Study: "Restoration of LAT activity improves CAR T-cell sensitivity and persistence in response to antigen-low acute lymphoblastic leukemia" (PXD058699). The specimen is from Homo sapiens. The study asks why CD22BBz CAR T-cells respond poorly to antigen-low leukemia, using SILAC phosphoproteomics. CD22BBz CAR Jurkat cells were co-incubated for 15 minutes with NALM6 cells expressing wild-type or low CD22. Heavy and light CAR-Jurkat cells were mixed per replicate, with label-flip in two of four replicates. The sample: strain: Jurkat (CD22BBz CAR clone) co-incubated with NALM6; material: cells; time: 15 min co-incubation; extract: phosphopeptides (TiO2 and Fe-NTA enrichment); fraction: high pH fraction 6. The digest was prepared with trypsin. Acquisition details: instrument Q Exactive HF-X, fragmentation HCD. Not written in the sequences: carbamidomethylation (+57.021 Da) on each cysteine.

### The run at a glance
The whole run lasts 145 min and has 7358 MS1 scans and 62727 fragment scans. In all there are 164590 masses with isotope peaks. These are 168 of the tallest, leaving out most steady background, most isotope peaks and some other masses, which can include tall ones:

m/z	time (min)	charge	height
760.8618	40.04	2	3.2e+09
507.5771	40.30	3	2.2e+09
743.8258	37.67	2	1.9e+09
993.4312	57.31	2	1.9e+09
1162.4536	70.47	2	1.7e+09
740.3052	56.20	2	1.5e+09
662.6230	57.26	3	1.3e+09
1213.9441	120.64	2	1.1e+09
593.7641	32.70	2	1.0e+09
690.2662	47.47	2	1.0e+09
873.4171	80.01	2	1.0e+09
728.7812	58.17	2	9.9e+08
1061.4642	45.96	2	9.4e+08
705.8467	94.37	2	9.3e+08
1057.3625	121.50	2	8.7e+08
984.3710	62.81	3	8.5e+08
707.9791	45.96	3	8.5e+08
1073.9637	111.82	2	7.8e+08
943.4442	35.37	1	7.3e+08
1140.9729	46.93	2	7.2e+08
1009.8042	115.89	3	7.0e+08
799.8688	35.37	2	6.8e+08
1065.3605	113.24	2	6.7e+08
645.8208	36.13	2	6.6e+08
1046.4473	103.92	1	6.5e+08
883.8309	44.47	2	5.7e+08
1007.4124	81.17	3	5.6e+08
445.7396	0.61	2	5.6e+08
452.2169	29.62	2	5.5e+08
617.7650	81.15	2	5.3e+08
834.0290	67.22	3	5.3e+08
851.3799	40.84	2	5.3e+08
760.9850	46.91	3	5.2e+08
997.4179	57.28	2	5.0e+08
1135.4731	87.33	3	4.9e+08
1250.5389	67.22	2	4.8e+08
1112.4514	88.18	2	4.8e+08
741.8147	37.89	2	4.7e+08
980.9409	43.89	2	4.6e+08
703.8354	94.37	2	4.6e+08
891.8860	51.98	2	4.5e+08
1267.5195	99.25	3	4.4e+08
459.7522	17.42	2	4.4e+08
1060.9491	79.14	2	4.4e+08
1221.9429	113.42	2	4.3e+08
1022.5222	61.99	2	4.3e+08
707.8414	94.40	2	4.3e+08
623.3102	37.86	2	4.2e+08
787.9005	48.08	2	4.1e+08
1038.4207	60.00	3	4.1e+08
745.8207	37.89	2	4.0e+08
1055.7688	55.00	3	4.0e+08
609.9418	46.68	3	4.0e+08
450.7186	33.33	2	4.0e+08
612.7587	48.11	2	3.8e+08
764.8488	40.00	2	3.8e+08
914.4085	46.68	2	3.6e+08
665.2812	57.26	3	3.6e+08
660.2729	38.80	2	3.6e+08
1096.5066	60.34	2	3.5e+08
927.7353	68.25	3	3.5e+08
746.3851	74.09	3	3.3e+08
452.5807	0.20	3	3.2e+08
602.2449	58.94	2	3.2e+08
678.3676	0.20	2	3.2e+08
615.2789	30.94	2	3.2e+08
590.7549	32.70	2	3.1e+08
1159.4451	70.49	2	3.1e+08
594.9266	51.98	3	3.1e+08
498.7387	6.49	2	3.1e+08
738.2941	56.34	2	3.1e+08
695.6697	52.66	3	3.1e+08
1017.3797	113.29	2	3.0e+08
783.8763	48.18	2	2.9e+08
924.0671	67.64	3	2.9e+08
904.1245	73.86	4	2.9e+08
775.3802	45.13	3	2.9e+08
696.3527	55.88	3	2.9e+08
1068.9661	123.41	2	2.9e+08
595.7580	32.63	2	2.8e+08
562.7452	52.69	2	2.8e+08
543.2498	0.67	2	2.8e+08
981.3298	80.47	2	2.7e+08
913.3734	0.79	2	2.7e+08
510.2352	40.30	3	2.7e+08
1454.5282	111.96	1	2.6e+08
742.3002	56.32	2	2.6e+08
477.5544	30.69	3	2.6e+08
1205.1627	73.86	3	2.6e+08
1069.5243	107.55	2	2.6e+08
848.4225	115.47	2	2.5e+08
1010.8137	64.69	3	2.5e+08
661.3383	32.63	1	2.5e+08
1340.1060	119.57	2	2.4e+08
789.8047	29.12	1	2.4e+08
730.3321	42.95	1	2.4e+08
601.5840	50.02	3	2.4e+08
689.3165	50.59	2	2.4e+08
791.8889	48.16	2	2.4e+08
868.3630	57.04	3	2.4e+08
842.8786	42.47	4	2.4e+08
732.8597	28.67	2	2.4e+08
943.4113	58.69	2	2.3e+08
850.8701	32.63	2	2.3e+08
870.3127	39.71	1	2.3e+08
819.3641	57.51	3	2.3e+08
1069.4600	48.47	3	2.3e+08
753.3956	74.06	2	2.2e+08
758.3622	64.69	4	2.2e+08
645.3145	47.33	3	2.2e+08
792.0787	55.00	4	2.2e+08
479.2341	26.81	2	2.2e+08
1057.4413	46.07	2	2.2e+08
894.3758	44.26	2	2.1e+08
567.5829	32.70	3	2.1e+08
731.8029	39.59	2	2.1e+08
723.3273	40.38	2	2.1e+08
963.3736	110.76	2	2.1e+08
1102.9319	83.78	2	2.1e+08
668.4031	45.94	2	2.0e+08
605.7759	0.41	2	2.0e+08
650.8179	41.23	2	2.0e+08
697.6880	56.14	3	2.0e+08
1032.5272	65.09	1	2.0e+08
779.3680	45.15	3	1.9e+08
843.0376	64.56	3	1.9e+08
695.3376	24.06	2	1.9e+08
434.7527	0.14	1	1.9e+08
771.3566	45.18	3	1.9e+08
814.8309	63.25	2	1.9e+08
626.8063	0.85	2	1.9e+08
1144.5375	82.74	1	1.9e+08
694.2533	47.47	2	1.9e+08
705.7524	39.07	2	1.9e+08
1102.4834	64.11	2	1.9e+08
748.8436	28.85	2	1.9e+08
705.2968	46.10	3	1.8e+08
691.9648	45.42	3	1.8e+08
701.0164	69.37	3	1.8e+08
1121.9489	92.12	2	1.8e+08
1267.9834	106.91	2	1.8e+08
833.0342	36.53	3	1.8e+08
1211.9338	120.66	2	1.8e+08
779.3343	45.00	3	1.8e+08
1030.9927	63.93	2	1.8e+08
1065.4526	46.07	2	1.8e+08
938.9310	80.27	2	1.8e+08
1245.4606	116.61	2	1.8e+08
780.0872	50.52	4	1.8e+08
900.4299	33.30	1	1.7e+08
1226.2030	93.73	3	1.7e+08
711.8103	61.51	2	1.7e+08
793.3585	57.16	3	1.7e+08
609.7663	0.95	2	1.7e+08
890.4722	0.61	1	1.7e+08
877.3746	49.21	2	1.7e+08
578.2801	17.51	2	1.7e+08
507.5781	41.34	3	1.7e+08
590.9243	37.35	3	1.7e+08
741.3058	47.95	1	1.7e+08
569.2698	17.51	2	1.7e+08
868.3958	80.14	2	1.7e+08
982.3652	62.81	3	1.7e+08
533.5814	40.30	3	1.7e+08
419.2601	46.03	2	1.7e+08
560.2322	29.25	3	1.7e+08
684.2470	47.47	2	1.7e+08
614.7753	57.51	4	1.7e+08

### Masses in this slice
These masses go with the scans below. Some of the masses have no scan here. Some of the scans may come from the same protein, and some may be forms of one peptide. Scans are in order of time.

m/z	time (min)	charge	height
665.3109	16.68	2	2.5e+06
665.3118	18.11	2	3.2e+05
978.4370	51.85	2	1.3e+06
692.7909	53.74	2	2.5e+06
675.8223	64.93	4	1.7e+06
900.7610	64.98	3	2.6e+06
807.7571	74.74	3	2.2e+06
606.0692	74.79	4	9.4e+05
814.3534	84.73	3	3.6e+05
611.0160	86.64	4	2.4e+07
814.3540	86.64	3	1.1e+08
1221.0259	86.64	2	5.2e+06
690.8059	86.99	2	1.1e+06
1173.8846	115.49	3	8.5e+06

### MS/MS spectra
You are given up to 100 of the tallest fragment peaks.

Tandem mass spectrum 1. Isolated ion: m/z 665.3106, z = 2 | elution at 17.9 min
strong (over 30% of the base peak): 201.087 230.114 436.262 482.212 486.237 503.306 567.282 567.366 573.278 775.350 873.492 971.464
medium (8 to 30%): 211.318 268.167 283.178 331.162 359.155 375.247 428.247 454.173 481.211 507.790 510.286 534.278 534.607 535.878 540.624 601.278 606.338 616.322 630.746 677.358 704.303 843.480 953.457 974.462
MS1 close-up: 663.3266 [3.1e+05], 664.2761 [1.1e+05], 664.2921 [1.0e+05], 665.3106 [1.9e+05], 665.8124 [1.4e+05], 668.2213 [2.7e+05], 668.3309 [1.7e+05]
Best match: SAAEPVAST(ph)PASR(+6)
ID confidence: 0.60
Close rivals: SAAEPVAS(ph)TPASR(+6) (prob. 0.40)
Protein: Casein kinase I isoform epsilon (CSNK1E, P49674)
Fragment assignments, taking the likeliest candidate:
268.167: y2
436.262: y4
704.303: y6
775.350: y7
971.464: y9
486.237: y9++
230.114: b3
359.155: b4
606.338: y6-H3PO4
677.358: y7-H3PO4
873.492: y9-H3PO4
953.457: y9-H2O
331.162: a4
616.322: parent-H3PO4++
201.087: internal AE

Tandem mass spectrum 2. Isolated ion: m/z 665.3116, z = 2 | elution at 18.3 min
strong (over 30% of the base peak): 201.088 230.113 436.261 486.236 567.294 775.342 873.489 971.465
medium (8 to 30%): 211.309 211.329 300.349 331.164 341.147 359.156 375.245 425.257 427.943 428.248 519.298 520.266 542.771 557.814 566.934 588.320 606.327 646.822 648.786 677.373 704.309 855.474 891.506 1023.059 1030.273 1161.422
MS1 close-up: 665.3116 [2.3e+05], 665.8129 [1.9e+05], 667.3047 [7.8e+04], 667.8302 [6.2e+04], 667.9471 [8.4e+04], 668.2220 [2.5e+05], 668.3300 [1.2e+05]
Best match: SAAEPVAST(ph)PASR(+6)
ID confidence: 0.85
Close rivals: SAAEPVAS(ph)TPASR(+6) (prob. 0.05)
Protein: Casein kinase I isoform epsilon (CSNK1E, P49674)
Fragment assignments, taking the likeliest candidate:
436.261: y4
704.309: y6
775.342: y7
971.465: y9
486.236: y9++
230.113: b3
359.156: b4
519.298: y5-H3PO4
606.327: y6-H3PO4
677.373: y7-H3PO4
873.489: y9-H3PO4
341.147: b4-H2O
331.164: a4
201.088: internal AE

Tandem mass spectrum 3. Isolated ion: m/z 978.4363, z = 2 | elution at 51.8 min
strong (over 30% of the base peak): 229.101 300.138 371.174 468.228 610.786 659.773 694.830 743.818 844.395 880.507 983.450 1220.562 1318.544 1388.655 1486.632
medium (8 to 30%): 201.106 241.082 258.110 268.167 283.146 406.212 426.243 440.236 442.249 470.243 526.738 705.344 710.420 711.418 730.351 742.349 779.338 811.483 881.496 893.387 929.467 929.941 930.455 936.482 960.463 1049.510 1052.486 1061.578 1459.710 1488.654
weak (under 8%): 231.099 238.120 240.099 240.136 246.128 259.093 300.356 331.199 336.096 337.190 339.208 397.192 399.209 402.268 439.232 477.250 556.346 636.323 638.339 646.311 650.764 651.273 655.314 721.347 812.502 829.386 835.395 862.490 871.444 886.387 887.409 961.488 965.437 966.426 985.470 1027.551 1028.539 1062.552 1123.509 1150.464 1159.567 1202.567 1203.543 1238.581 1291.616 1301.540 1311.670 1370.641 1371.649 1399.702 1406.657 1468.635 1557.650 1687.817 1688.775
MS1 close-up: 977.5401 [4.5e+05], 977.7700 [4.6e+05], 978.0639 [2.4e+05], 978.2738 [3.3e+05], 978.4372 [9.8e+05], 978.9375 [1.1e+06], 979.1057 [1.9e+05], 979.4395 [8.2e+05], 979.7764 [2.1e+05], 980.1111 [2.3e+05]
Best match: AVPMAPAPAS(ph)PGSSNDSSAR(+6)
ID confidence: 0.99
Close rivals: none found
Protein: Microtubule-associated protein 1S (MAP1S, Q66K74)
Fragment assignments:
339.208: y3
426.243: y4
655.314: y6
742.349: y7
829.386: y8
886.387: y9
983.450: y10
1150.464: y11
1318.544: y13
659.773: y13++
1486.632: y15
743.818: y15++
1557.650: y16
779.338: y16++
893.387: y18++
268.167: b3
399.209: b4
470.243: b5
638.339: b7
1301.540: b14
965.437: y10-H2O
966.426: y10-NH3
1052.486: y11-H3PO4
526.738: y11-H3PO4++
1123.509: y12-H3PO4
1220.562: y13-H3PO4
610.786: y13-H3PO4++
650.764: y13-H2O++
1291.616: y14-H3PO4
646.311: y14-H3PO4++
1388.655: y15-H3PO4
1468.635: y15-H2O
694.830: y15-H3PO4++
1459.710: y16-H3PO4
730.351: y16-H3PO4++
844.395: y18-H3PO4++
442.249: a5
201.106: internal PM-CO
229.101: internal PM
240.136: internal APA
300.138: internal PMA
336.096: internal PAS(ph)
337.190: internal APAP
371.174: internal MAPA
397.192: internal PMAP
468.228: internal PMAPA

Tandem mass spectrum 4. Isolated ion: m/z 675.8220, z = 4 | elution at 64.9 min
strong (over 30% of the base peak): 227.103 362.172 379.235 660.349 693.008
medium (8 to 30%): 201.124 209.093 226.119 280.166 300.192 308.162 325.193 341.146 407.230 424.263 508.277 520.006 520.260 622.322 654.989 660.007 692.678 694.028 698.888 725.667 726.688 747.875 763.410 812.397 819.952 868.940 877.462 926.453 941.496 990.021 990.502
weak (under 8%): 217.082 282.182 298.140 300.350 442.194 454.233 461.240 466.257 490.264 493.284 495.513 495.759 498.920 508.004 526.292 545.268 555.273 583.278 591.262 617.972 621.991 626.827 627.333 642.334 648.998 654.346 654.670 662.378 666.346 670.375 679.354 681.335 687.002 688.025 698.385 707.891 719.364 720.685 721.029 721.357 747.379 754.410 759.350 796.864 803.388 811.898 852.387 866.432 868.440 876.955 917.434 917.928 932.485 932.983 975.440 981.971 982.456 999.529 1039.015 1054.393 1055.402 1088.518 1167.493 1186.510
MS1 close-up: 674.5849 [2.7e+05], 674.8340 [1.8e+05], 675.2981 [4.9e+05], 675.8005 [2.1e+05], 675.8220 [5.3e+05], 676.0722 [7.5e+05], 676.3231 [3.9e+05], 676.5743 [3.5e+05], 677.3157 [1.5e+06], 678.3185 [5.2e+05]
Best match: EPVVTPQDLEGPGR(+6)AES(ph)K(+4)ES(ph)VGSR(+6)
ID confidence: 0.98
Close rivals: none found
Protein: Microtubule-associated protein 1S (MAP1S, Q66K74)
Fragment assignments:
325.193: y3
424.263: y4
591.262: y5
796.864: y14++
917.928: y16++
975.440: y17++
725.667: y19+++
759.350: y20+++
227.103: b2
526.292: b5
866.432: b8
493.284: y5-H3PO4
622.322: y6-H3PO4
642.334: y11-H3PO4++
719.364: y13-H3PO4++
747.875: y14-H3PO4++
812.397: y15-H3PO4++
852.387: y15-H2O++
868.940: y16-H3PO4++
926.453: y17-H3PO4++
1039.015: y19-H3PO4++
209.093: b2-H2O
308.162: b3-H2O
407.230: b4-H2O
508.277: b5-H2O
282.182: internal VVT-H2O
300.192: internal VVT
341.146: internal PQD
442.194: internal TPQD
454.233: internal PQDL
583.278: internal PQDLE

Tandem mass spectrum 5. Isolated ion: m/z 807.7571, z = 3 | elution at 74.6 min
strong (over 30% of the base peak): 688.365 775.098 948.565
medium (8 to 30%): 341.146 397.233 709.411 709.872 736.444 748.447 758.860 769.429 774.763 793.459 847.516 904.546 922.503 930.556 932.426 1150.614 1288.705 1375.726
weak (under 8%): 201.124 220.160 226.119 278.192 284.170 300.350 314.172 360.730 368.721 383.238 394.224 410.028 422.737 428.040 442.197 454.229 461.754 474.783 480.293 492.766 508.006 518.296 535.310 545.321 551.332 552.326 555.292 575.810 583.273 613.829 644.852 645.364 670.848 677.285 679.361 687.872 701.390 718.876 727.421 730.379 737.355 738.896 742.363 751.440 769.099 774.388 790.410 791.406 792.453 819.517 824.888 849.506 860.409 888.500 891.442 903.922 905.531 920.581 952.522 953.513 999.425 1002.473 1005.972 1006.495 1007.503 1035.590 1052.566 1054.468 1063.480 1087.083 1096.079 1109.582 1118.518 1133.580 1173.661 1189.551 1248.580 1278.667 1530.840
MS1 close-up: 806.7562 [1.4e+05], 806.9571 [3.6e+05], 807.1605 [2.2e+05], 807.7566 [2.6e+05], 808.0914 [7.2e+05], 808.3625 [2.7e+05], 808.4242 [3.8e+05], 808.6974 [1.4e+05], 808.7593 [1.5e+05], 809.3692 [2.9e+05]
Best match: FLR(+6)EPVVTPQDLEGPGR(+6)AES(ph)K(+4)
ID confidence: 0.99
Close rivals: none found
Protein: Microtubule-associated protein 1S (MAP1S, Q66K74)
Fragment assignments:
737.355: y6
891.442: y8
1133.580: y10
1248.580: y11
552.326: b4
748.447: b6
847.516: b7
948.565: b8
474.783: b8++
1173.661: b10
1288.705: b11
644.852: b11++
701.390: b12++
1530.840: b13
952.522: b17++
1052.566: b19++
220.160: y2-H3PO4
736.444: y7-H3PO4
368.721: y7-H3PO4++
793.459: y8-H3PO4
397.233: y8-H3PO4++
922.503: y9-H3PO4
1002.473: y9-H2O
461.754: y9-H3PO4++
1035.590: y10-H3PO4
518.296: y10-H3PO4++
1150.614: y11-H3PO4
575.810: y11-H3PO4++
1278.667: y12-H3PO4
1375.726: y13-H3PO4
688.365: y13-H3PO4++
738.896: y14-H3PO4++
930.556: b8-H2O
1087.083: b20-H3PO4++
819.517: a7
775.098: parent-H3PO4+++
201.124: internal VT
226.119: internal PQ
341.146: internal PQD
442.197: internal TPQD
454.229: internal PQDL
583.273: internal PQDLE

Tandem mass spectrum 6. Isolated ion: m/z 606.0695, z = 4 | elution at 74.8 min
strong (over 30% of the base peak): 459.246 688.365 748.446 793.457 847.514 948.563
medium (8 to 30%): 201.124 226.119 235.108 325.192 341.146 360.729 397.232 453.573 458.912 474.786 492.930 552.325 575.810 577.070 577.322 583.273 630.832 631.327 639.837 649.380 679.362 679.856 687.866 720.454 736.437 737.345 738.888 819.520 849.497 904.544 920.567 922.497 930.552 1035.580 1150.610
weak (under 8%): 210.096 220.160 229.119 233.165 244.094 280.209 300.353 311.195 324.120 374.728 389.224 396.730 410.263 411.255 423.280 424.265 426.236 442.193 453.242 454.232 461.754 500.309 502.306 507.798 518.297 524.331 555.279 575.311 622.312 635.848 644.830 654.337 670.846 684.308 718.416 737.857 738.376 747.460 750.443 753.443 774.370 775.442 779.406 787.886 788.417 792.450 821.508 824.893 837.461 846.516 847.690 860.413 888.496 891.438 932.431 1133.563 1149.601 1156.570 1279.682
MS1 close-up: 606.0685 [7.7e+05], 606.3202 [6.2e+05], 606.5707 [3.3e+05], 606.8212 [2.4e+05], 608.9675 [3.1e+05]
The same neutral mass as scan 5, at another charge and at about the same time. Recurring here: scan 5's b4, b6, b7, b8, b8++, y8 and y10.
Best match: FLR(+6)EPVVTPQDLEGPGR(+6)AES(ph)K(+4)
ID confidence: 0.99
Close rivals: none found
Protein: Microtubule-associated protein 1S (MAP1S, Q66K74)
Fragment assignments:
891.438: y8
1133.563: y10
787.886: y14++
423.280: b3
552.325: b4
649.380: b5
325.192: b5++
748.446: b6
374.728: b6++
847.514: b7
424.265: b7++
948.563: b8
474.786: b8++
220.160: y2-H3PO4
736.437: y7-H3PO4
793.457: y8-H3PO4
397.232: y8-H3PO4++
922.497: y9-H3PO4
461.754: y9-H3PO4++
1035.580: y10-H3PO4
518.297: y10-H3PO4++
1150.610: y11-H3PO4
575.810: y11-H3PO4++
639.837: y12-H3PO4++
688.365: y13-H3PO4++
738.888: y14-H3PO4++
788.417: y15-H3PO4++
930.552: b8-H2O
635.848: b11-H2O++
233.165: a2
524.331: a4
720.454: a6
819.520: a7
920.567: a8
201.124: internal VT
226.119: internal PQ
229.119: internal DL
244.094: internal QD
341.146: internal PQD
389.224: internal R(+6)EP
426.236: internal VTPQ
442.193: internal TPQD
454.232: internal PQDL
502.306: internal LR(+6)EP
583.273: internal PQDLE

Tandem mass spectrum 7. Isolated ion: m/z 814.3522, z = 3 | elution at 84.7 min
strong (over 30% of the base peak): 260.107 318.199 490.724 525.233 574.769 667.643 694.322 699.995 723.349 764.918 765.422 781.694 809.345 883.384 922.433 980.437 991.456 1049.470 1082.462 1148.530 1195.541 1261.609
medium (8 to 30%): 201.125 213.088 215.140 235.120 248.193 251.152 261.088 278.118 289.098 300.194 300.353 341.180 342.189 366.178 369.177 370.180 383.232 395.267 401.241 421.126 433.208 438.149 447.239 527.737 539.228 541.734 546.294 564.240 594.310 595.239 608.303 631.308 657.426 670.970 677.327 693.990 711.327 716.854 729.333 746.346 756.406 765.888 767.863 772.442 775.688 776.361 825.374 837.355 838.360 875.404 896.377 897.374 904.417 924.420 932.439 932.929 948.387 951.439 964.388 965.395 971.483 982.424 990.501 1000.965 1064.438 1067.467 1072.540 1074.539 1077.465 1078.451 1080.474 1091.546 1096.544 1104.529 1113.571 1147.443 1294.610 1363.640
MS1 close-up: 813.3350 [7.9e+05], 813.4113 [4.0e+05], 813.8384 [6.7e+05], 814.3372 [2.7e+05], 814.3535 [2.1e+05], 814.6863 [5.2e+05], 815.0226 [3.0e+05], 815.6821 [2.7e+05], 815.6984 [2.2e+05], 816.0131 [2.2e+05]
Best match: SASPHDVDLCLVS(ph)PCEFEHR(+6)
ID confidence: 0.99
Close rivals: none found
Protein: Microtubule-associated protein 1S (MAP1S, Q66K74)
Fragment assignments:
318.199: y2
447.239: y3
594.310: y4
723.349: y5
883.384: y6
980.437: y7
490.724: y7++
1147.443: y8
595.239: b6
694.322: b7
809.345: b8
922.433: b9
1082.462: b10
541.734: b10++
1195.541: b11
1294.610: b12
1049.470: y8-H3PO4
525.233: y8-H3PO4++
1148.530: y9-H3PO4
574.769: y9-H3PO4++
1261.609: y10-H3PO4
631.308: y10-H3PO4++
711.327: y11-H3PO4++
767.863: y12-H3PO4++
825.374: y13-H3PO4++
932.439: y15-H3PO4++
1000.965: y16-H3PO4++
904.417: b9-H2O
1064.438: b10-H2O
1363.640: b13-H3PO4
781.694: parent-H3PO4+++
235.120: internal PH
564.240: internal PHDVD
677.327: internal PHDVDL

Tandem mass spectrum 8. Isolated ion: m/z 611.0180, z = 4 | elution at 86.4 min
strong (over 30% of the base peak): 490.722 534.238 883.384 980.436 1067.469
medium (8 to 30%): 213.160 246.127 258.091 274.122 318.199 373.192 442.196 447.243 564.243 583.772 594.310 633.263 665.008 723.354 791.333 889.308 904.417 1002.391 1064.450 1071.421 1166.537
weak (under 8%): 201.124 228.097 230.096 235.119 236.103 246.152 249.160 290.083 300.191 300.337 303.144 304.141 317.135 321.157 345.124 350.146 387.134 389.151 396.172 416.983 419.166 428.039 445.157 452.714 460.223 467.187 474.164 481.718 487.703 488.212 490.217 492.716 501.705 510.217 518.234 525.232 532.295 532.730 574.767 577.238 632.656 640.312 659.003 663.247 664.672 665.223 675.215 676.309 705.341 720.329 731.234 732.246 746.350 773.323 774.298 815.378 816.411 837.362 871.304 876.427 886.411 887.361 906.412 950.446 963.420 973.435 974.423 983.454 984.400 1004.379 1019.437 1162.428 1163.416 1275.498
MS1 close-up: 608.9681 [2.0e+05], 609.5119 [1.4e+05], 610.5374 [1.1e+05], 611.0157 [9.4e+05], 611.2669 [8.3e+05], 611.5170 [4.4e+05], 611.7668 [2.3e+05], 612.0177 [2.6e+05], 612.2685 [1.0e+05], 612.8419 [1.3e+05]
Same neutral mass as scan 7, at another charge, but 2 min later. A modification may sit on another residue here, which would move the fragments between the two sites. Shared peaks include that scan's y2, y3, y4, y5, y6, y7 and y7++.
Best match: SAS(ph)PHDVDLCLVSPCEFEHR(+6)
ID confidence: 0.80
Close rivals: S(ph)ASPHDVDLCLVSPCEFEHR(+6) (prob. 0.15)
Protein: Microtubule-associated protein 1S (MAP1S, Q66K74)
Fragment assignments, taking the likeliest candidate:
318.199: y2
447.243: y3
594.310: y4
723.354: y5
883.384: y6
442.196: y6++
980.436: y7
490.722: y7++
1067.469: y8
534.238: y8++
1166.537: y9
583.772: y9++
640.312: y10++
720.329: y11++
675.215: b6
889.308: b8
445.157: b8++
1002.391: b9
501.705: b9++
1162.428: b10
1275.498: b11
705.341: y5-H2O
963.420: y7-NH3
481.718: y7-H2O++
525.232: y8-H2O++
574.767: y9-H2O++
228.097: b3-H3PO4
577.238: b6-H3PO4
676.309: b7-H3PO4
791.333: b8-H3PO4
871.304: b8-H2O
396.172: b8-H3PO4++
904.417: b9-H3PO4
452.714: b9-H3PO4++
1064.450: b10-H3PO4
532.730: b10-H3PO4++
213.160: internal LV
230.096: internal PC-CO
235.119: internal PH
246.127: internal LC-CO
258.091: internal PC
274.122: internal LC
290.083: internal CE
300.191: internal LVS
345.124: internal SPC
350.146: internal PHD
373.192: internal CLV
387.134: internal PCE
389.151: internal DLC
460.223: internal CLVS
467.187: internal HDVD
474.164: internal SPCE
564.243: internal PHDVD
663.247: internal PCEFE

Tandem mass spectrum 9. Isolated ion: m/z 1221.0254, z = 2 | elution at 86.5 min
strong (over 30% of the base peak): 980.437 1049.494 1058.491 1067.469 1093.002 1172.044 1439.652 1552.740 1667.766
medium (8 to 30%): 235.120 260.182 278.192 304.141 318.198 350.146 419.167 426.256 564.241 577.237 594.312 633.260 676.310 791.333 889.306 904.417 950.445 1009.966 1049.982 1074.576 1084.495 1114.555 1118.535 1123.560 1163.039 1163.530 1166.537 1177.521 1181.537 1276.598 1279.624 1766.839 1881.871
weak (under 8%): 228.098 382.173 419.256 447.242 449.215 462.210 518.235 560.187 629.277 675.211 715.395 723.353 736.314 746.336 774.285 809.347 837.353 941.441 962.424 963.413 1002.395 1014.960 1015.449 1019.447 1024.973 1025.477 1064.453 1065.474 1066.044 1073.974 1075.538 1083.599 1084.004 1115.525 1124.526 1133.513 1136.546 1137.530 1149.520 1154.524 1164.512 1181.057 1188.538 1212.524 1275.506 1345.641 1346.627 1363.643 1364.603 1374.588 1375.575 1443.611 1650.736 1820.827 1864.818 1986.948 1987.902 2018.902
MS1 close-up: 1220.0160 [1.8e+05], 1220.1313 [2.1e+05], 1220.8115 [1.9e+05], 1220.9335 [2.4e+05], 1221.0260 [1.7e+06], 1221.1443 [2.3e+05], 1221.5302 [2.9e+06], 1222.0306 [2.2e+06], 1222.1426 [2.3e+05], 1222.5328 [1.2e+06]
The same neutral mass as scan 7, at another charge, but 2 min later. A modification may sit on another residue here, which would move the fragments between the two sites. The peaks in common include scan 7's y2, y3, y4, y5 and y7.
Best match: SAS(ph)PHDVDLCLVSPCEFEHR(+6)
ID confidence: 0.90
Close rivals: S(ph)ASPHDVDLCLVSPCEFEHR(+6) (prob. 0.10)
Protein: Microtubule-associated protein 1S (MAP1S, Q66K74)
Fragment assignments, taking the likeliest candidate:
318.198: y2
447.242: y3
594.312: y4
723.353: y5
980.437: y7
1067.469: y8
1166.537: y9
1279.624: y10
1439.652: y11
1552.740: y12
1667.766: y13
1766.839: y14
1881.871: y15
941.441: y15++
2018.902: y16
1009.966: y16++
1058.491: y17++
1177.521: y19++
560.187: b5
675.211: b6
774.285: b7
889.306: b8
1002.395: b9
1275.506: b11
1374.588: b12
962.424: y7-H2O
963.413: y7-NH3
1149.520: y9-NH3
1650.736: y13-NH3
1864.818: y15-NH3
1049.494: y17-H2O++
1049.982: y17-NH3++
1093.002: y18-H3PO4++
228.098: b3-H3PO4
462.210: b5-H3PO4
577.237: b6-H3PO4
676.310: b7-H3PO4
791.333: b8-H3PO4
904.417: b9-H3PO4
1064.453: b10-H3PO4
1276.598: b12-H3PO4
1363.643: b13-H3PO4
1443.611: b13-H2O
1172.044: parent-H3PO4++
1212.524: parent-NH3++
235.120: internal PH
350.146: internal PHD
449.215: internal PHDV
564.241: internal PHDVD

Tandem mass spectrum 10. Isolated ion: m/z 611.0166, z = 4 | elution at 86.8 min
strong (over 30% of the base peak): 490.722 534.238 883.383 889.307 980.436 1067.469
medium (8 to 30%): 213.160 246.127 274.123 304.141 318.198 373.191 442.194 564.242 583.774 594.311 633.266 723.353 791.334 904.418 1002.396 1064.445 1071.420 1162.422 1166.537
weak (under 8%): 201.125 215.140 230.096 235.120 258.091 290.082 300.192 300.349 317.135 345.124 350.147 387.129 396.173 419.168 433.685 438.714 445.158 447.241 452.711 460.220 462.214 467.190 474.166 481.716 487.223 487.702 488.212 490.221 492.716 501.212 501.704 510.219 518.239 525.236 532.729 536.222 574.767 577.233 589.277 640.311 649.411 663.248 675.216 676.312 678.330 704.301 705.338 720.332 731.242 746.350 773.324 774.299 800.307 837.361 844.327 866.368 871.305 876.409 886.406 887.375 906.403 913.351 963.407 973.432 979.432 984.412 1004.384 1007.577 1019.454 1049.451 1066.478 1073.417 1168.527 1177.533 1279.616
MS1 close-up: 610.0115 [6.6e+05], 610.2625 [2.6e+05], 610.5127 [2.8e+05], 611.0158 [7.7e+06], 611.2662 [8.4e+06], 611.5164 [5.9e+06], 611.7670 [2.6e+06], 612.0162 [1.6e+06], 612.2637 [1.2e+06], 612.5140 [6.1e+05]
Same neutral mass as scan 9, in a different charge state and at about the same time. Recurring here: that scan's y2, y3, y4, y5, y7, y8, y9 and y10.
Best match: SAS(ph)PHDVDLCLVSPCEFEHR(+6)
ID confidence: 0.75
Close rivals: S(ph)ASPHDVDLCLVSPCEFEHR(+6) (prob. 0.20)
Protein: Microtubule-associated protein 1S (MAP1S, Q66K74)
Fragment assignments, taking the likeliest candidate:
318.198: y2
447.241: y3
594.311: y4
723.353: y5
883.383: y6
442.194: y6++
980.436: y7
490.722: y7++
1067.469: y8
534.238: y8++
1166.537: y9
583.774: y9++
1279.616: y10
640.311: y10++
720.332: y11++
675.216: b6
889.307: b8
445.158: b8++
1002.396: b9
501.704: b9++
1162.422: b10
705.338: y5-H2O
433.685: y6-NH3++
963.407: y7-NH3
481.716: y7-H2O++
1049.451: y8-H2O
525.236: y8-H2O++
574.767: y9-H2O++
462.214: b5-H3PO4
577.233: b6-H3PO4
676.312: b7-H3PO4
791.334: b8-H3PO4
871.305: b8-H2O
396.173: b8-H3PO4++
904.418: b9-H3PO4
452.711: b9-H3PO4++
1064.445: b10-H3PO4
532.729: b10-H3PO4++
1177.533: b11-H3PO4
213.160: internal LV
230.096: internal PC-CO
235.120: internal PH
246.127: internal LC-CO
258.091: internal PC
274.123: internal LC
290.082: internal CE
300.192: internal LVS
345.124: internal SPC
350.147: internal PHD
373.191: internal CLV
460.220: internal CLVS
467.190: internal HDVD
474.166: internal SPCE
564.242: internal PHDVD
663.248: internal PCEFE
800.307: internal PCEFEH

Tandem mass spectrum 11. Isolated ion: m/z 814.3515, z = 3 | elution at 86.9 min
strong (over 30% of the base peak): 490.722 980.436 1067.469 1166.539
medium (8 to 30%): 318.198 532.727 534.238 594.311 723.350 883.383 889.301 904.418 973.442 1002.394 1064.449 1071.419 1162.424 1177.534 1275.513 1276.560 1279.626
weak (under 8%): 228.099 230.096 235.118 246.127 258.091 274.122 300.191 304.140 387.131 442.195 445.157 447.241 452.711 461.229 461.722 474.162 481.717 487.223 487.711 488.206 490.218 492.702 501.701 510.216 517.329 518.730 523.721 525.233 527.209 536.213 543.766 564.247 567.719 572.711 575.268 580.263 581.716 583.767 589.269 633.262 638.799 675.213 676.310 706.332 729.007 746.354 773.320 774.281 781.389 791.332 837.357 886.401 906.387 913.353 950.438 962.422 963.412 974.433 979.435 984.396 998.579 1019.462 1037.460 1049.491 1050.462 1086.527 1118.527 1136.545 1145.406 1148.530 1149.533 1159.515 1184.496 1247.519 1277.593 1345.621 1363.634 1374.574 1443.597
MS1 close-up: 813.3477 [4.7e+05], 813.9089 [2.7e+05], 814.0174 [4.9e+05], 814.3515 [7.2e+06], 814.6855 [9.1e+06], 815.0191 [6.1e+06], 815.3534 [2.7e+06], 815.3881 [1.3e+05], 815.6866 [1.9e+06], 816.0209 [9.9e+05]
Same precursor as scan 7, but 2 min later. A modification may sit on another residue here, which would move the fragments between the two sites. Shared peaks include scan 7's y2, y3, y4, y5, y6, y7 and y7++.
Best match: SAS(ph)PHDVDLCLVSPCEFEHR(+6)
ID confidence: 0.95
Close rivals: S(ph)ASPHDVDLCLVSPCEFEHR(+6) (prob. 0.05)
Protein: Microtubule-associated protein 1S (MAP1S, Q66K74)
Fragment assignments, taking the likeliest candidate:
318.198: y2
447.241: y3
594.311: y4
723.350: y5
883.383: y6
442.195: y6++
980.436: y7
490.722: y7++
1067.469: y8
534.238: y8++
1166.539: y9
583.767: y9++
1279.626: y10
675.213: b6
774.281: b7
445.157: b8++
1002.394: b9
501.701: b9++
1162.424: b10
581.716: b10++
1275.513: b11
1374.574: b12
706.332: y5-NH3
962.422: y7-H2O
963.412: y7-NH3
481.717: y7-H2O++
525.233: y8-H2O++
1148.530: y9-H2O
1049.491: y17-H2O++
228.099: b3-H3PO4
676.310: b7-H3PO4
791.332: b8-H3PO4
904.418: b9-H3PO4
452.711: b9-H3PO4++
1064.449: b10-H3PO4
532.727: b10-H3PO4++
572.711: b10-H2O++
1177.534: b11-H3PO4
589.269: b11-H3PO4++
638.799: b12-H3PO4++
1363.634: b13-H3PO4
1443.597: b13-H2O
1247.519: a11
230.096: internal PC-CO
235.118: internal PH
246.127: internal LC-CO
258.091: internal PC
274.122: internal LC
300.191: internal LVS
387.131: internal PCE

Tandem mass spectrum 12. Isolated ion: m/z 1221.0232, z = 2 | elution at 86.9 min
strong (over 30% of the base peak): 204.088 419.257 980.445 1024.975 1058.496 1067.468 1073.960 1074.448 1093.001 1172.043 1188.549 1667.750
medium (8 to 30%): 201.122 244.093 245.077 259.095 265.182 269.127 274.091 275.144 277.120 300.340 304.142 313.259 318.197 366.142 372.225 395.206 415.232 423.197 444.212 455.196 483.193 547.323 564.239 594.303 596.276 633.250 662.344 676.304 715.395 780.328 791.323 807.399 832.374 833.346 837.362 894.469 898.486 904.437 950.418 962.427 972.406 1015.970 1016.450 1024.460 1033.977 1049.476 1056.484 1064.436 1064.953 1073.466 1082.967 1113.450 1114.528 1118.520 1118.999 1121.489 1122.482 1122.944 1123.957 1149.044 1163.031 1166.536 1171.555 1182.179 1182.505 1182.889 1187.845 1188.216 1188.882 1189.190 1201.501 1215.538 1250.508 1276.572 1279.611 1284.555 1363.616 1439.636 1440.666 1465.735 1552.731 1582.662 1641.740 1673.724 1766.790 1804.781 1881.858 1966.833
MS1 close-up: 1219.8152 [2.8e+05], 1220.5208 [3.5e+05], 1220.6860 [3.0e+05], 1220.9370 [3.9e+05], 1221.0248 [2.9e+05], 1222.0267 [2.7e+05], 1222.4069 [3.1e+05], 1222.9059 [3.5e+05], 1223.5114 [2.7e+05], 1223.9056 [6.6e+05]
Best match: S(ph)ASPHDVDLCLVSPCEFEHR(+6)
ID confidence: 0.50
Close rivals: SAS(ph)PHDVDLCLVSPCEFEHR(+6) (prob. 0.50)
Protein: Microtubule-associated protein 1S (MAP1S, Q66K74)
Fragment assignments, taking the likeliest candidate:
318.197: y2
594.303: y4
980.445: y7
1067.468: y8
1166.536: y9
1279.611: y10
1439.636: y11
1552.731: y12
1667.750: y13
1881.858: y15
1058.496: y17++
962.427: y7-H2O
1049.476: y8-H2O
1093.001: y18-H2O++
676.304: b7-H3PO4
791.323: b8-H3PO4
1064.436: b10-H3PO4
1363.616: b13-H3PO4
1172.043: parent-H3PO4++
564.239: internal PHDVD

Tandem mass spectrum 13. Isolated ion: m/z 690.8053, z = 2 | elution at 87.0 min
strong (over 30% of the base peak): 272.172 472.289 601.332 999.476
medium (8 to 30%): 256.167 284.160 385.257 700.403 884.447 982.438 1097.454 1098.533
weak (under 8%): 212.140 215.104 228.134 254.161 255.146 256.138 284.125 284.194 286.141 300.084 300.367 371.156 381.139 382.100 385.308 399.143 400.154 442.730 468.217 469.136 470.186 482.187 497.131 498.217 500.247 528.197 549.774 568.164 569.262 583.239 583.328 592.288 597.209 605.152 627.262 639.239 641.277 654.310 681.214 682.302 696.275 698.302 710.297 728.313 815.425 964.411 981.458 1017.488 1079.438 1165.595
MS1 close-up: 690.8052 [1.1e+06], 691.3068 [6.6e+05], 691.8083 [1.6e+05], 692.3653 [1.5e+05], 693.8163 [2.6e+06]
Best match: (ac)-AAVDS(ph)DVESLPR
ID confidence: 0.99
Close rivals: none found
Protein: Speckle targeted PIP5K1A-regulated poly(A) polymerase (TUT1, Q9H6E5)
Fragment assignments:
272.172: y2
385.257: y3
472.289: y4
601.332: y5
700.403: y6
815.425: y7
1097.454: y9
284.160: b3
681.214: b6
254.161: y2-H2O
255.146: y2-NH3
884.447: y8-H3PO4
964.411: y8-H2O
442.730: y8-H3PO4++
999.476: y9-H3PO4
1079.438: y9-H2O
500.247: y9-H3PO4++
549.774: y10-H3PO4++
583.239: b6-H3PO4
256.167: a3
215.104: internal VD
286.141: internal AVD
382.100: internal VDS(ph)
497.131: internal VDS(ph)D

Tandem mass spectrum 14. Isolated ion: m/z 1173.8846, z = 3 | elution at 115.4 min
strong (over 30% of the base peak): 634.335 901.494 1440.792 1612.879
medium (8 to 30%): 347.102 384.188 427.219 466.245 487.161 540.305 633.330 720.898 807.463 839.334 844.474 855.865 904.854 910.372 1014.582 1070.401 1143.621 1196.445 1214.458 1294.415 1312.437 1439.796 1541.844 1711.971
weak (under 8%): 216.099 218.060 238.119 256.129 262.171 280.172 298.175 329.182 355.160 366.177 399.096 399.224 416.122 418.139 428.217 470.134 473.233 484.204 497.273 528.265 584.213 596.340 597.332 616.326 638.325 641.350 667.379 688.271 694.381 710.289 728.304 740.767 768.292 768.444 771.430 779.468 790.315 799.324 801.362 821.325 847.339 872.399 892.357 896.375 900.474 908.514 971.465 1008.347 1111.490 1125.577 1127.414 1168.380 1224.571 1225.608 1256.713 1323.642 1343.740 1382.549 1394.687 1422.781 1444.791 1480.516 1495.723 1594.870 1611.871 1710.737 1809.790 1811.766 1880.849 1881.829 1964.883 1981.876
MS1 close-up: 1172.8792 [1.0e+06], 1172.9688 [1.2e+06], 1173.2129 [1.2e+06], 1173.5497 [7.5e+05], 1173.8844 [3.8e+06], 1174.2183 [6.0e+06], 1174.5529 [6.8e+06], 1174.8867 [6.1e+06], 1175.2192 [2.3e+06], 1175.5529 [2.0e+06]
Best match: CGEAS(ph)PPSAACGSPASQLVATPSLELGPIPAGEEK(+4)
ID confidence: 0.90
Close rivals: CGEASPPS(ph)AACGSPASQLVATPSLELGPIPAGEEK(+4) (prob. 0.05)
Protein: Microtubule-associated protein 1S (MAP1S, Q66K74)
Fragment assignments, taking the likeliest candidate:
466.245: y4
634.335: y6
844.474: y8
901.494: y9
1014.582: y10
1143.621: y11
1256.713: y12
1343.740: y13
1440.792: y14
720.898: y14++
1541.844: y15
771.430: y15++
1612.879: y16
218.060: b2
347.102: b3
418.139: b4
1008.347: b10
1168.380: b11
1312.437: b13
1480.516: b15
262.171: y2-H2O
616.326: y6-H2O
1422.781: y14-H2O
1594.870: y16-H2O
487.161: b5-H3PO4
584.213: b6-H3PO4
768.292: b8-H3PO4
839.334: b9-H3PO4
910.372: b10-H3PO4
1070.401: b11-H3PO4
1214.458: b13-H3PO4
1294.415: b13-H2O
1382.549: b15-H3PO4
1710.737: b18-H3PO4
1809.790: b19-H3PO4
1981.876: b21-H3PO4
216.099: internal SQ
238.119: internal PSA-H2O
256.129: internal PSA
298.175: internal PSL
329.182: internal SQL
355.160: internal PAGE
384.188: internal PASQ
399.224: internal TPSL
427.219: internal PSLE
484.204: internal PAGEE
497.273: internal PASQL
540.305: internal PSLEL
596.340: internal PASQLV

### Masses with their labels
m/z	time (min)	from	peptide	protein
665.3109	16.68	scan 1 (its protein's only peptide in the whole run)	SAAEPVAST(ph)PASR(+6) (site uncertain)	CSNK1E (rests on one peptide)
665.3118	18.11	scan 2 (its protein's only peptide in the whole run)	SAAEPVAST(ph)PASR(+6) (site uncertain)	CSNK1E (rests on one peptide)
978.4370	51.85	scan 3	AVPMAPAPAS(ph)PGSSNDSSAR(+6)	MAP1S
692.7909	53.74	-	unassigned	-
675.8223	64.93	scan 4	EPVVTPQDLEGPGR(+6)AES(ph)K(+4)ES(ph)VGSR(+6)	MAP1S
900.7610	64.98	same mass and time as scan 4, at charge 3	EPVVTPQDLEGPGR(+6)AES(ph)K(+4)ES(ph)VGSR(+6)	MAP1S
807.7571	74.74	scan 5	FLR(+6)EPVVTPQDLEGPGR(+6)AES(ph)K(+4)	MAP1S
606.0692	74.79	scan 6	FLR(+6)EPVVTPQDLEGPGR(+6)AES(ph)K(+4)	MAP1S
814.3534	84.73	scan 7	SASPHDVDLCLVS(ph)PCEFEHR(+6)	MAP1S
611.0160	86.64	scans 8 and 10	SAS(ph)PHDVDLCLVSPCEFEHR(+6) (site uncertain)	MAP1S
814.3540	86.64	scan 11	SAS(ph)PHDVDLCLVSPCEFEHR(+6) (site uncertain)	MAP1S
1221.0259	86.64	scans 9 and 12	SAS(ph)PHDVDLCLVSPCEFEHR(+6) (site uncertain)	MAP1S
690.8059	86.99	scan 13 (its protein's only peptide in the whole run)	(ac)-AAVDS(ph)DVESLPR	TUT1 (rests on one peptide)
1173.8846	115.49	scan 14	CGEAS(ph)PPSAACGSPASQLVATPSLELGPIPAGEEK(+4) (site uncertain)	MAP1S

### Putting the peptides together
- Scans 3, 4, 5, 6, 7, 8, 9, 10, 11, 12 and 14: 5 peptides of Microtubule-associated protein 1S (MAP1S, Q66K74). These scans cover residues 453-479, 588-622, 729-748 and 750-769 of its 1059 residues.